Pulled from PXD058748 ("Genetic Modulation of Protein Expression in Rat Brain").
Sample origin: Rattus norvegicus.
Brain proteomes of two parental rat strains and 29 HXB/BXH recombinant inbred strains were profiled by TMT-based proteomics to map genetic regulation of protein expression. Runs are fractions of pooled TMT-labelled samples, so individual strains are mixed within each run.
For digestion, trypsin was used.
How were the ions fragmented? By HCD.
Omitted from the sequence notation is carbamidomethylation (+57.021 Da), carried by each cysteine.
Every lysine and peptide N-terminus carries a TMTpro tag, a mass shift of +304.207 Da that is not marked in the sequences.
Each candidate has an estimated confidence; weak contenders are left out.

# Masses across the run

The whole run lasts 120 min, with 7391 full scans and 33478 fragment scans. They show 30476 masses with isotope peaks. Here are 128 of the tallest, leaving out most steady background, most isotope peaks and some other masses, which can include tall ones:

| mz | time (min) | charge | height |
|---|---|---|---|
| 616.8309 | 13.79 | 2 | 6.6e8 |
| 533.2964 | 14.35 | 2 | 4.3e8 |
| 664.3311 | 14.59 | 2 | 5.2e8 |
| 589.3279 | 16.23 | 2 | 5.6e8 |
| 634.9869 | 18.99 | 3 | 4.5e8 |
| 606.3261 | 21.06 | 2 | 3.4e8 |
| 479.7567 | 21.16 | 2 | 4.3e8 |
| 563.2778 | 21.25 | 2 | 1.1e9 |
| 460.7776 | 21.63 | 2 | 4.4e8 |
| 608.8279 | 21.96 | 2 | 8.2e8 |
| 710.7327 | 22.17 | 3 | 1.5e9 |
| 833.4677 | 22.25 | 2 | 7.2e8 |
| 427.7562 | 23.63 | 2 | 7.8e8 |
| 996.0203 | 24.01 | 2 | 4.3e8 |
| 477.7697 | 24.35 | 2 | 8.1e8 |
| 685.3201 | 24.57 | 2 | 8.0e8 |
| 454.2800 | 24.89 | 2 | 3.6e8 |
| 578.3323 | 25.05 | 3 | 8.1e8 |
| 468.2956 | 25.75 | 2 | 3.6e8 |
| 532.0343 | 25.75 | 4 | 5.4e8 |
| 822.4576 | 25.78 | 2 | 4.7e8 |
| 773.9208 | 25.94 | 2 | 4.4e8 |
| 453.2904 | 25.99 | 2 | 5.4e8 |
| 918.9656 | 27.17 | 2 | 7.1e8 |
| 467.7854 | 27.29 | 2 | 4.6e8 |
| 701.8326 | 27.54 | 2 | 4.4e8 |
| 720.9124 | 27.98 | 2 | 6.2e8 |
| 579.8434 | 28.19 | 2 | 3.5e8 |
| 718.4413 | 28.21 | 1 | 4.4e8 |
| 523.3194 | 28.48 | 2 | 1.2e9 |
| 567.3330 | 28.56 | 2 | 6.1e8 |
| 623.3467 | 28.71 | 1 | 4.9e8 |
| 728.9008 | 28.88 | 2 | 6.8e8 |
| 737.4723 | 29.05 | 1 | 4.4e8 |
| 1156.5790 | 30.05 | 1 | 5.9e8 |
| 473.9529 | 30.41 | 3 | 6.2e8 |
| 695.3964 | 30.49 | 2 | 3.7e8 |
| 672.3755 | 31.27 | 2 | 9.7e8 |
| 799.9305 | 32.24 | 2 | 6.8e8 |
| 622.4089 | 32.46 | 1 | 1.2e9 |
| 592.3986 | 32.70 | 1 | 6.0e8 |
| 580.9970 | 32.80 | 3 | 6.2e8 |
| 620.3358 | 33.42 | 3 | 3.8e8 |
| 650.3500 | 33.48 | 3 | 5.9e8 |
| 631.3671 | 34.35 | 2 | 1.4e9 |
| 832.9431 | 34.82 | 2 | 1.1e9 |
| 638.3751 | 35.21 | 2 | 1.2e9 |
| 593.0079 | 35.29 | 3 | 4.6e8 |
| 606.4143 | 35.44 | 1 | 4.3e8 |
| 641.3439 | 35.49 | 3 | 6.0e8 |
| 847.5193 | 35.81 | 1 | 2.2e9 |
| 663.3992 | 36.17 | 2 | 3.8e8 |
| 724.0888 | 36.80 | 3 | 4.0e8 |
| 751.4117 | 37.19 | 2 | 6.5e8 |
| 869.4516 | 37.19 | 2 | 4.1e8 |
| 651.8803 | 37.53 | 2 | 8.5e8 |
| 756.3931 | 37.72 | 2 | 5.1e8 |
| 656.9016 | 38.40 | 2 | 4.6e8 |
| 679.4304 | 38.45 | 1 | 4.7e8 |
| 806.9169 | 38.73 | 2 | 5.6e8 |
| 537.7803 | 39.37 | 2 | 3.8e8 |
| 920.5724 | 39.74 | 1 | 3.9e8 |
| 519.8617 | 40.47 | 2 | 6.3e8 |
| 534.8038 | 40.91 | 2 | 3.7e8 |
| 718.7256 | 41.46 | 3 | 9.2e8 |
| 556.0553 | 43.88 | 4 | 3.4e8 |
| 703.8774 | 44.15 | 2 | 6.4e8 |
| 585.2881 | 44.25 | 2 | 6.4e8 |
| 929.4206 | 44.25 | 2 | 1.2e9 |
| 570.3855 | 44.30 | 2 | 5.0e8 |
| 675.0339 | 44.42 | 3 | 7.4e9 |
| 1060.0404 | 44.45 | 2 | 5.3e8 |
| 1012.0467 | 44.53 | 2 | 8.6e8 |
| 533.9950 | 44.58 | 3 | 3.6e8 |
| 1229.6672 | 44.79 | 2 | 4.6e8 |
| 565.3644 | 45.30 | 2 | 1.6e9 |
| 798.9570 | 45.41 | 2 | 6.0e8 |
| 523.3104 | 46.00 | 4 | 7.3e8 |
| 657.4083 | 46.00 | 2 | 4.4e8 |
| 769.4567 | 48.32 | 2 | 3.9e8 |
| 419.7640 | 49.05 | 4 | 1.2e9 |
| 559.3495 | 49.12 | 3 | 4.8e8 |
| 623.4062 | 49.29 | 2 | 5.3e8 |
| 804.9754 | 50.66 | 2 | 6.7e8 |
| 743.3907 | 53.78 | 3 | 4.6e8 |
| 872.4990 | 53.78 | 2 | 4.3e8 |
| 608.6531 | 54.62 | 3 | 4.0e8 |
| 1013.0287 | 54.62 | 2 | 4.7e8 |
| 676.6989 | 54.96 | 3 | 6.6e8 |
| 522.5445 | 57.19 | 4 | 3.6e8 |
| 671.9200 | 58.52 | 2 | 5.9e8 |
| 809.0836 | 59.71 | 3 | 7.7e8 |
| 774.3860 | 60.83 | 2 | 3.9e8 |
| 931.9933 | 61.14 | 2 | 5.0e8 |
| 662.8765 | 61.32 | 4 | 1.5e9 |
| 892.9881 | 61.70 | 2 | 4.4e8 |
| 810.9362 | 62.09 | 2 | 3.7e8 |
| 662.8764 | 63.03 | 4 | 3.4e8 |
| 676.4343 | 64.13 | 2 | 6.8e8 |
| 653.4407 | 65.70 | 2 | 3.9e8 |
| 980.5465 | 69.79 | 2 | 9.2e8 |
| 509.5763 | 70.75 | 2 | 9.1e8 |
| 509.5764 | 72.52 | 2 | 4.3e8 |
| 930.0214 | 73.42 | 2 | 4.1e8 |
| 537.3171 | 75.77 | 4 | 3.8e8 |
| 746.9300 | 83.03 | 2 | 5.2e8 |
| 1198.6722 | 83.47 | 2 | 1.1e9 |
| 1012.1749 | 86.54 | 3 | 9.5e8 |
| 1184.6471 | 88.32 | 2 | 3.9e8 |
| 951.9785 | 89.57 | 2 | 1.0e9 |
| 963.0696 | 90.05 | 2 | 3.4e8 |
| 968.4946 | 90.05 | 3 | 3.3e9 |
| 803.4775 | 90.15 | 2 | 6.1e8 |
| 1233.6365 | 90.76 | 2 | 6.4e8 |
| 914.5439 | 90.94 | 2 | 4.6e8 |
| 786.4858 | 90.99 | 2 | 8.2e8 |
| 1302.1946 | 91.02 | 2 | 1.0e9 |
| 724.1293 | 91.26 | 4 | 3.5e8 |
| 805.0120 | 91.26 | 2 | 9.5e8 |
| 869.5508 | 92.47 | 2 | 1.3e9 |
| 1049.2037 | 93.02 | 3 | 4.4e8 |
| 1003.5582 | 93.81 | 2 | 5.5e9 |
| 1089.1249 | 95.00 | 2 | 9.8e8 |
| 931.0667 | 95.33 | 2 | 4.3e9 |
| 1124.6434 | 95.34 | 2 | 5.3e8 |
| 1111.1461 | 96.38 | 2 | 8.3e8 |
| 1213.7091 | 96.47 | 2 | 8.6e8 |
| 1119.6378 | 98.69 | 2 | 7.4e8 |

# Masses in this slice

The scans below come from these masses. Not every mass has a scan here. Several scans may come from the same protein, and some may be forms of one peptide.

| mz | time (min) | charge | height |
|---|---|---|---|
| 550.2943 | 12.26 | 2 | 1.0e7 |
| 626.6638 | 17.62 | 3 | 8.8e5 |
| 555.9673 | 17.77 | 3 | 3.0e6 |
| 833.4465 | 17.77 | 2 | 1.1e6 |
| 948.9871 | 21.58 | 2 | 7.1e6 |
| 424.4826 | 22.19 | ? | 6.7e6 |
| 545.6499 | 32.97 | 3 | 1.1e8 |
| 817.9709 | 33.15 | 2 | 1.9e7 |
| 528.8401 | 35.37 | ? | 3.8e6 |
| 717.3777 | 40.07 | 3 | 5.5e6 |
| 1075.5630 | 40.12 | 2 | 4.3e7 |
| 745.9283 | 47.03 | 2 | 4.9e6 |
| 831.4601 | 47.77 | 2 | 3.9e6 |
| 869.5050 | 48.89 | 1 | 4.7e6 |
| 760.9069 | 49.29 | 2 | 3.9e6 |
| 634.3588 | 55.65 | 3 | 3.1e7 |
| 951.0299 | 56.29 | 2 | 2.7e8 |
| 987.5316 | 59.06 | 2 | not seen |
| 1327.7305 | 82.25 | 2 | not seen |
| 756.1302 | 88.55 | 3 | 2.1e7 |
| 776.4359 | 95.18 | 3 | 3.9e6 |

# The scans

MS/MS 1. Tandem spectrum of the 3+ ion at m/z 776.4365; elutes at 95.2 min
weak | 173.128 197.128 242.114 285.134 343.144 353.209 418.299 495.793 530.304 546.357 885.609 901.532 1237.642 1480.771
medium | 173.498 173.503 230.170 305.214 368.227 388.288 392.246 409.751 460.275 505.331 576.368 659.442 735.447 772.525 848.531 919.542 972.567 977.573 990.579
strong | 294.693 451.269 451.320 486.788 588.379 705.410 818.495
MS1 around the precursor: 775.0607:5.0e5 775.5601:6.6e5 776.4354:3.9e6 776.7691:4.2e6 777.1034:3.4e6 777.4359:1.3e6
First choice: SLAELTACSIELFHK (0.99)
From: Family with sequence similarity 114, member A2 (Fam114a2, A0ABK0LAK6)
Peak labels: 451.320 y1 +K; 588.379 y2 +H; 294.693 y2++; 735.447 y3 +F; 368.227 y3++; 848.531 y4 +L; 977.573 y5 +E; 392.246 b1 +S; 505.331 b2 +L; 576.368 b3 +A; 705.410 b4 +E; 818.495 b5 +L; 919.542 b6 +T; 990.579 b7 +A; 1237.642 b9 +CS; 901.532 b6-H2O; 972.567 b7-H2O; 285.134 int(FH); 305.214 whole tag

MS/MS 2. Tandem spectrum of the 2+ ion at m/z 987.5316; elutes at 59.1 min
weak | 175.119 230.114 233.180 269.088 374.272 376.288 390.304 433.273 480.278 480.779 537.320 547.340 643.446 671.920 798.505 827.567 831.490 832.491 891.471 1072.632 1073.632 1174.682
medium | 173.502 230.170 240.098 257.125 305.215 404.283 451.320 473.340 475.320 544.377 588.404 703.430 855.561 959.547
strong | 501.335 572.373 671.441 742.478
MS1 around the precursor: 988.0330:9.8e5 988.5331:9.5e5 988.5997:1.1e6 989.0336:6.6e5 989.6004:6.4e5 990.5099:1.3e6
First choice: VAIDQQLTQQQLNGN (0.99)
From: PHD finger protein 6 (Phf6, A6KUK6)
Peak labels: 404.283 b1 +V; 475.320 b2 +A; 588.404 b3 +I; 703.430 b4 +D; 831.490 b5 +Q; 959.547 b6 +Q; 1072.632 b7 +L; 376.288 a1; 305.215 whole tag; 1073.632 b7 iso1

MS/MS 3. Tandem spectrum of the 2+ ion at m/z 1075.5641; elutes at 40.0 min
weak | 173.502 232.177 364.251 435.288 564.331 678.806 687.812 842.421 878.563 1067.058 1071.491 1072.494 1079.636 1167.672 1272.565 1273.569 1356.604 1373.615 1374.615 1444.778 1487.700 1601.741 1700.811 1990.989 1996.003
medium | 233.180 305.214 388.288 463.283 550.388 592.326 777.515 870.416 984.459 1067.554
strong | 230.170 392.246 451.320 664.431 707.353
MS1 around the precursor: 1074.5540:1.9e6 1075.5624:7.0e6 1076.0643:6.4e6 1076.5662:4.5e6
First choice: SAEDYNSSNTLNVK (0.99)
From: Serine/threonine-protein kinase PAK 1 (Pak1, P35465)
Peak labels: 451.320 y1 +K; 550.388 y2 +V; 664.431 y3 +N; 777.515 y4 +L; 878.563 y5 +T; 1079.636 y7 +SN; 392.246 b1 +S; 463.283 b2 +A; 592.326 b3 +E; 707.353 b4 +D; 870.416 b5 +Y; 984.459 b6 +N; 1071.491 b7 +S; 1272.565 b9 +SN; 1373.615 b10 +T; 364.251 a1; 435.288 a2; 564.331 a3; 842.421 a5; 1067.058 prec-NH3++; 305.214 whole tag; 1067.554 prec-NH3++ iso1; 1072.494 b7 iso1; 1273.569 b9 iso1

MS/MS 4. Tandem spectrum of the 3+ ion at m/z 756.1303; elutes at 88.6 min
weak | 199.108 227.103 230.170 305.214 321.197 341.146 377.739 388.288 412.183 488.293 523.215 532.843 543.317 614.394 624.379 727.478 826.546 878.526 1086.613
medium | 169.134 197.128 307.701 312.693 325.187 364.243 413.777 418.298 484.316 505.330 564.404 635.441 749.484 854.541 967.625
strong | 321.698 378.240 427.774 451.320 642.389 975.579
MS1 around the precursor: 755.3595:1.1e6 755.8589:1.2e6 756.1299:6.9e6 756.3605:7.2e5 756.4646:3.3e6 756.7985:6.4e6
First choice: ISHLVLPVQPENALK (0.99)
From: Torsin-1A-interacting protein 1 (Tor1aip1, Q5PQX1)
Peak labels: 451.320 y1 +K; 564.404 y2 +L; 635.441 y3 +A; 749.484 y4 +N; 878.526 y5 +E; 975.579 y6 +P; 488.293 y6++; 418.298 b1 +I; 505.330 b2 +S; 642.389 b3 +H; 321.698 b3++; 378.240 b4++ +L; 854.541 b5 +V; 427.774 b5++; 967.625 b6 +L; 484.316 b6++; 532.843 b7++ +P; 1086.613 y7-NH3; 543.317 y7-H2O++; 624.379 b3-H2O; 312.693 b3-H2O++; 614.394 a3; 826.546 a5; 169.134 int(PV-CO); 197.128 int(PV); 199.108 int(PE-CO); 227.103 int(PE); 325.187 int(PVQ); 341.146 int(PEN); 412.183 int(PENA); 305.214 whole tag

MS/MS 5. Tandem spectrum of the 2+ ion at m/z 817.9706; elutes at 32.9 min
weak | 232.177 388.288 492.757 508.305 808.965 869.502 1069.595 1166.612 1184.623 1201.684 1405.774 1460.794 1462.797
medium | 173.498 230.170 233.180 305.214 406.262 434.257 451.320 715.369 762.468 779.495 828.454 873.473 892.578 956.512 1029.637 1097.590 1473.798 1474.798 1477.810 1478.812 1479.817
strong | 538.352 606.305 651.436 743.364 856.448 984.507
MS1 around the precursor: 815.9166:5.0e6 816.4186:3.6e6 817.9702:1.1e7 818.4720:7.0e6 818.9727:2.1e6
First choice: EGDHLQISK (0.99)
From: Palmitoyl-protein thioesterase 1 (Ppt1, P45479)
Peak labels: 451.320 y1 +K; 538.352 y2 +S; 651.436 y3 +I; 779.495 y4 +Q; 892.578 y5 +L; 1029.637 y6 +H; 1201.684 y8 +GD; 434.257 b1 +E; 606.305 b3 +GD; 743.364 b4 +H; 856.448 b5 +L; 984.507 b6 +Q; 492.757 b6++; 1097.590 b7 +I; 1184.623 b8 +S; 762.468 y4-NH3; 1166.612 b8-H2O; 406.262 a1; 715.369 a4; 828.454 a5; 956.512 a6; 1069.595 a7; 808.965 prec-H2O++; 305.214 whole tag

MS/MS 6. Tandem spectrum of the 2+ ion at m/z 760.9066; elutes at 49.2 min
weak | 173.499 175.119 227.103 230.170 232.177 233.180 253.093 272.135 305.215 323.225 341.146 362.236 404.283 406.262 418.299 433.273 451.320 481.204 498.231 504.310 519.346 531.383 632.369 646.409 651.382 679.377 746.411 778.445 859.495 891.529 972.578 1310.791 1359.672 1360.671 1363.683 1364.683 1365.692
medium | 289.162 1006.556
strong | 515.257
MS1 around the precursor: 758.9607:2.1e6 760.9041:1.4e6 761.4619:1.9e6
First choice: TLCVIDPENR (0.99)
From: 3',5'-cyclic-AMP phosphodiesterase 4B (Pde4b, P14646)
Peak labels: 175.119 y1 +R; 289.162 y2 +N; 515.257 y4 +PE; 406.262 b1 +T; 519.346 b2 +L; 679.377 b3 +C; 778.445 b4 +V; 891.529 b5 +I; 1006.556 b6 +D; 272.135 y2-NH3; 498.231 y4-NH3; 651.382 a3; 227.103 int(PE); 341.146 int(PEN); 305.215 whole tag

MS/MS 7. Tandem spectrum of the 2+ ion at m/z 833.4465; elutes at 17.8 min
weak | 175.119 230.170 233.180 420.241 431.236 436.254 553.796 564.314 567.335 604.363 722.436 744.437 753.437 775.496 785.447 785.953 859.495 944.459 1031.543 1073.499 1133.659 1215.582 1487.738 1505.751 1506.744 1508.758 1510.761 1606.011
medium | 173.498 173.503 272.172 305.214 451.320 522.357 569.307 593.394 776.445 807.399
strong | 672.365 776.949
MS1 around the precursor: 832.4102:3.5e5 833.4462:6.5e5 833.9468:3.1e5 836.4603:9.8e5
First choice: MQAGDHEAAK (0.99)
From: Calcium/calmodulin-dependent protein kinase type IV (Camk4, P13234)
Peak labels: 451.320 y1 +K; 522.357 y2 +A; 593.394 y3 +A; 722.436 y4 +E; 859.495 y5 +H; 1031.543 y7 +GD; 436.254 b1 +M; 564.314 b2 +Q; 807.399 b5 +AGD; 944.459 b6 +H; 1073.499 b7 +E; 1215.582 b9 +AA; 305.214 whole tag

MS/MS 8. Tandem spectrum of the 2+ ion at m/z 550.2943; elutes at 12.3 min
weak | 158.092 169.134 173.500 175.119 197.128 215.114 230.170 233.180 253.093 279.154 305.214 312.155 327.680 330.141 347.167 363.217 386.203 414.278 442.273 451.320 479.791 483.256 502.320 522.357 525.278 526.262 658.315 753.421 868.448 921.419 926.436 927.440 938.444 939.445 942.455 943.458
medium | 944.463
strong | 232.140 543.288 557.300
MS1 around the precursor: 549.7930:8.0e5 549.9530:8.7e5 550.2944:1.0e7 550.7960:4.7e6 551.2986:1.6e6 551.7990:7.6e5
First choice: HDPVDGR (0.98)
From: Calcium uptake protein 1, mitochondrial (Micu1, Q6P6Q9)
Peak labels: 175.119 y1 +R; 232.140 y2 +G; 347.167 y3 +D; 543.288 y5 +PV; 658.315 y6 +D; 442.273 b1 +H; 557.300 b2 +D; 753.421 b4 +PV; 868.448 b5 +D; 158.092 y1-NH3; 215.114 y2-NH3; 330.141 y3-NH3; 525.278 y5-H2O; 526.262 y5-NH3; 414.278 a1; 169.134 int(PV-CO); 197.128 int(PV); 312.155 int(DPV); 305.214 whole tag

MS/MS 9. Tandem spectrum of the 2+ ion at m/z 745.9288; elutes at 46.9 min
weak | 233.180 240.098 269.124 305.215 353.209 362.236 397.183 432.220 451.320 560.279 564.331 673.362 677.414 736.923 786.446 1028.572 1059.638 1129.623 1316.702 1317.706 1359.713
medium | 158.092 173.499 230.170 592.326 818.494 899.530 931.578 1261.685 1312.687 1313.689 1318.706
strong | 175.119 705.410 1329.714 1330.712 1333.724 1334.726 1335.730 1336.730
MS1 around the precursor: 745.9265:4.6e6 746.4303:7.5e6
First choice: GTELLLQQER (0.99)
From: Leucyl-cystinyl aminopeptidase (Lnpep, P97629)
Peak labels: 175.119 y1 +R; 432.220 y3 +QE; 560.279 y4 +Q; 673.362 y5 +L; 786.446 y6 +L; 899.530 y7 +L; 1028.572 y8 +E; 1129.623 y9 +T; 362.236 b1 +G; 592.326 b3 +TE; 705.410 b4 +L; 818.494 b5 +L; 931.578 b6 +L; 1059.638 b7 +Q; 158.092 y1-NH3; 564.331 a3; 677.414 a4; 736.923 prec-H2O++; 305.215 whole tag

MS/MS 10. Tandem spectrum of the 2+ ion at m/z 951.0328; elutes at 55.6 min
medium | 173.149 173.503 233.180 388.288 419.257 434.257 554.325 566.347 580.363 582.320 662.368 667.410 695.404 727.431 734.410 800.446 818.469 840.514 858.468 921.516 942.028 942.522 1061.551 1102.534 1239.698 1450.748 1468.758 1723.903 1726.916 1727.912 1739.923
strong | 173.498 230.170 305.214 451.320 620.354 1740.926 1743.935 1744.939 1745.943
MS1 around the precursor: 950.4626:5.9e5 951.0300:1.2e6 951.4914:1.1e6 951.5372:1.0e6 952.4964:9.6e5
First choice: ELDRNELFEK (0.99)
From: Dynamin-like GTPase OPA1, mitochondrial (Opa1, Q2TA68)
Peak labels: 451.320 y1 +K; 580.363 y2 +E; 727.431 y3 +F; 840.514 y4 +L; 1239.698 y7 +RNE; 620.354 y7++; 734.410 y9++ +LD; 434.257 b1 +E; 662.368 b3 +LD; 818.469 b4 +R; 1061.551 b6 +NE; 1450.748 b9 +LFE; 942.028 prec-H2O++; 942.522 prec-NH3++; 305.214 whole tag
Probably co-isolated: NYIYEDAYDK (2+, m/z 951.49): 566.347 y2; 582.320 b2; 695.404 b3; 800.446 y4; 858.468 b4; 1102.534 b6

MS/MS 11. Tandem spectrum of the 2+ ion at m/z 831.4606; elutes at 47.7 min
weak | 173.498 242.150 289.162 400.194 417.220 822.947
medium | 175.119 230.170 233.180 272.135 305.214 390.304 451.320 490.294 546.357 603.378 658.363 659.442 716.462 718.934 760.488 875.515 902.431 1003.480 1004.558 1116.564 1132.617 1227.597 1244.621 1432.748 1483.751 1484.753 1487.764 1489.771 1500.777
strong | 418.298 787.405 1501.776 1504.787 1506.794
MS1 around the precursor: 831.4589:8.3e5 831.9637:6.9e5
First choice: LQLTDEQLQNR (0.99)
From: von Willebrand factor A domain-containing protein 8 (Vwa8, A0A0G2K3W1)
Peak labels: 175.119 y1 +R; 289.162 y2 +N; 417.220 y3 +Q; 658.363 y5 +QL; 787.405 y6 +E; 902.431 y7 +D; 1003.480 y8 +T; 1116.564 y9 +L; 1244.621 y10 +Q; 418.298 b1 +L; 546.357 b2 +Q; 659.442 b3 +L; 760.488 b4 +T; 875.515 b5 +D; 1004.558 b6 +E; 1132.617 b7 +Q; 272.135 y2-NH3; 400.194 y3-NH3; 1227.597 y10-NH3; 390.304 a1; 822.947 prec-NH3++; 242.150 int(QL); 305.214 whole tag

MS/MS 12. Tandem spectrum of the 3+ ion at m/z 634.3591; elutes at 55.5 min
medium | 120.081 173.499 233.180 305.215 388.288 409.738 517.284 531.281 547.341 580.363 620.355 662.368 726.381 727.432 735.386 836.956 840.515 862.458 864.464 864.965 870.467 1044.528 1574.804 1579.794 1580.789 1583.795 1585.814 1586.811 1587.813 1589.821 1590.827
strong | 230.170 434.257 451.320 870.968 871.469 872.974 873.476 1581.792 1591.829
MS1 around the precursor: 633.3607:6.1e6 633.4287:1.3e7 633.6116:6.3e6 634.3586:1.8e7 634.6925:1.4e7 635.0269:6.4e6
The same neutral mass as scan 10, at another charge and at about the same time. The peaks in common include scan 10's b1, b3, y1, y2, y3, y4 and y7++.
First choice: ELDRNELFEK (0.99)
From: Dynamin-like GTPase OPA1, mitochondrial (Opa1, Q2TA68)
Peak labels: 451.320 y1 +K; 580.363 y2 +E; 727.432 y3 +F; 840.515 y4 +L; 620.355 y7++ +RNE; 434.257 b1 +E; 547.341 b2 +L; 662.368 b3 +D; 409.738 b4++ +R; 531.281 b6++ +NE; 1044.528 b6-NH3; 120.081 imm F; 305.215 whole tag

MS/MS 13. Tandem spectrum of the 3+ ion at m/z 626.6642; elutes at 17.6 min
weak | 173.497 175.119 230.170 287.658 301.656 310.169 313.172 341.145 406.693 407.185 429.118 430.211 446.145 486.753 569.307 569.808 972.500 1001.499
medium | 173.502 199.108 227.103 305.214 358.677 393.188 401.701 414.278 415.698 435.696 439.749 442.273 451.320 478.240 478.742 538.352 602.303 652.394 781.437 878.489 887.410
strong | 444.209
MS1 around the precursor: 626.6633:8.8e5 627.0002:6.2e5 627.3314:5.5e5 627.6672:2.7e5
First choice: HCNNGIPENSK (0.99)
From: Protein Niban 2 (Niban2, B4F7E8)
Peak labels: 451.320 y1 +K; 538.352 y2 +S; 652.394 y3 +N; 781.437 y4 +E; 878.489 y5 +P; 439.749 y5++; 442.273 b1 +H; 602.303 b2 +C; 301.656 b2++; 358.677 b3++ +N; 415.698 b4++ +N; 887.410 b5 +G; 444.209 b5++; 406.693 b4-H2O++; 407.185 b4-NH3++; 435.696 b5-NH3++; 414.278 a1; 199.108 int(PE-CO); 227.103 int(PE); 341.145 int(PEN); 446.145 int(CNNG); 305.214 whole tag

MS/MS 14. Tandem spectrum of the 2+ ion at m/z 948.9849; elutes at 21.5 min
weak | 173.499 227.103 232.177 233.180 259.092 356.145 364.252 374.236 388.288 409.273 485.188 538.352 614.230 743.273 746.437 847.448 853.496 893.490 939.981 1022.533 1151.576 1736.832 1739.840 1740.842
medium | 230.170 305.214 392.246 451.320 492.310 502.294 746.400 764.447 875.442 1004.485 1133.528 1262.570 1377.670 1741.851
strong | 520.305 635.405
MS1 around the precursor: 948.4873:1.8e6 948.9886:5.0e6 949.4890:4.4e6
First choice: SQPEEEEEPSK (0.99)
From: Calcium-independent phospholipase A2-gamma (Pnpla8, D3ZRC4)
Peak labels: 451.320 y1 +K; 538.352 y2 +S; 635.405 y3 +P; 764.447 y4 +E; 893.490 y5 +E; 1022.533 y6 +E; 1151.576 y7 +E; 1377.670 y9 +PE; 392.246 b1 +S; 520.305 b2 +Q; 746.400 b4 +PE; 875.442 b5 +E; 1004.485 b6 +E; 1133.528 b7 +E; 1262.570 b8 +E; 746.437 y4-H2O; 502.294 b2-H2O; 364.252 a1; 492.310 a2; 847.448 a5; 939.981 prec-H2O++; 227.103 int(PE); 259.092 int(EE); 356.145 int(PEE); 485.188 int(PEEE); 614.230 int(PEEEE); 743.273 int(PEEEEE); 305.214 whole tag

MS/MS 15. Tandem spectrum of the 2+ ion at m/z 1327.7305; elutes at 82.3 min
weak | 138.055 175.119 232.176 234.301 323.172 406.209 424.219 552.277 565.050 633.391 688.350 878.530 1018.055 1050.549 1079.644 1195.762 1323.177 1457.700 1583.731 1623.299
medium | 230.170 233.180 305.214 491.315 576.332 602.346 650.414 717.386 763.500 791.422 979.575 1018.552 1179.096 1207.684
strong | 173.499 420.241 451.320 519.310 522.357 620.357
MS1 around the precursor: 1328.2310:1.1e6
First choice: DVTPPQTAGYIEVTDLQAK (0.99)
From: von Willebrand factor A domain-containing protein 8 (Vwa8, A0A0G2K3W1)
Peak labels: 451.320 y1 +K; 522.357 y2 +A; 650.414 y3 +Q; 763.500 y4 +L; 878.530 y5 +D; 979.575 y6 +T; 1207.684 y8 +EV; 1018.055 y16++; 420.241 b1 +D; 519.310 b2 +V; 620.357 b3 +T; 633.391 y3-NH3; 602.346 b3-H2O; 491.315 a2; 323.172 int(PPQ); 424.219 int(TPPQ); 552.277 int(PPQTAG); 305.214 whole tag

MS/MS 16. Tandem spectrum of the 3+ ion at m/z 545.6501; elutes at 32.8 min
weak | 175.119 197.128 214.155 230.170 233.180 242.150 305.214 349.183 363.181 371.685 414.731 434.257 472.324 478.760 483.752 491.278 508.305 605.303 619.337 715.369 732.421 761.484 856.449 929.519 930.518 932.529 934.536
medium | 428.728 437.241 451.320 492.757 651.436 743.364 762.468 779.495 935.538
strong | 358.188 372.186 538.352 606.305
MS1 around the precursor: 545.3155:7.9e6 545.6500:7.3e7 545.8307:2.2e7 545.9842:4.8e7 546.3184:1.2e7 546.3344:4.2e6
The same neutral mass as scan 5, at another charge and at about the same time. Recurring here: that scan's b3, b4, b5, b6++, y1, y2, y3 and y4.
First choice: EGDHLQISK (0.99)
From: Palmitoyl-protein thioesterase 1 (Ppt1, P45479)
Peak labels: 451.320 y1 +K; 538.352 y2 +S; 651.436 y3 +I; 779.495 y4 +Q; 434.257 b1 +E; 491.278 b2 +G; 606.305 b3 +D; 743.364 b4 +H; 372.186 b4++; 856.449 b5 +L; 428.728 b5++; 492.757 b6++ +Q; 761.484 y4-H2O; 762.468 y4-NH3; 363.181 b4-H2O++; 483.752 b6-H2O++; 715.369 a4; 214.155 int(LQ-CO); 242.150 int(LQ); 305.214 whole tag

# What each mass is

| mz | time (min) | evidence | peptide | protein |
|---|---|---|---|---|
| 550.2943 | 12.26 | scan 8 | HDPVDGR | Micu1 |
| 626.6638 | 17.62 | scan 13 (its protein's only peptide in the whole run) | HCNNGIPENSK | Niban2 (rests on one peptide) |
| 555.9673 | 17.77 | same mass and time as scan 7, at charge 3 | MQAGDHEAAK | Camk4 |
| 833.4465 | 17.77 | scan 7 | MQAGDHEAAK | Camk4 |
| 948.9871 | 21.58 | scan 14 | SQPEEEEEPSK | Pnpla8 |
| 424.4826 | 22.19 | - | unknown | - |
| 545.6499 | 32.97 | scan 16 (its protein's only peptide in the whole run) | EGDHLQISK | Ppt1 (rests on one peptide) |
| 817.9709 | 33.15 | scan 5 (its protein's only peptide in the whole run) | EGDHLQISK | Ppt1 (rests on one peptide) |
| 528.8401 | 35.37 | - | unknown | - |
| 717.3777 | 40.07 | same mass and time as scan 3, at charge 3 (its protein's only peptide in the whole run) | SAEDYNSSNTLNVK | Pak1 (rests on one peptide) |
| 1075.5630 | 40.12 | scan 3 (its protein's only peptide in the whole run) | SAEDYNSSNTLNVK | Pak1 (rests on one peptide) |
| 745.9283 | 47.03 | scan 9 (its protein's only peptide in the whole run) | GTELLLQQER | Lnpep (rests on one peptide) |
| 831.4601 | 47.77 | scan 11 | LQLTDEQLQNR | Vwa8 |
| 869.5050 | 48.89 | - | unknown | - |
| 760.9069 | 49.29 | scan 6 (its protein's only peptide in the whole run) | TLCVIDPENR | Pde4b (rests on one peptide) |
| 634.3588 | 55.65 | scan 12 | ELDRNELFEK | Opa1 |
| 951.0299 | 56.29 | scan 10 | ELDRNELFEK | Opa1 |
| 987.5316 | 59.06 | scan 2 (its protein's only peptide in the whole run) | VAIDQQLTQQQLNGN | Phf6 (rests on one peptide) |
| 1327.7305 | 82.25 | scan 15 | DVTPPQTAGYIEVTDLQAK | Vwa8 |
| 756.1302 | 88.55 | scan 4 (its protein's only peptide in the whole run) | ISHLVLPVQPENALK | Tor1aip1 (rests on one peptide) |
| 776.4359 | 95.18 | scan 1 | SLAELTACSIELFHK | Fam114a2 |

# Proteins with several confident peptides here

- Scans 11 and 15: 2 peptides of von Willebrand factor A domain-containing protein 8 (Vwa8, A0A0G2K3W1). These scans cover residues 556-566 and 1442-1460 of its 1905 residues.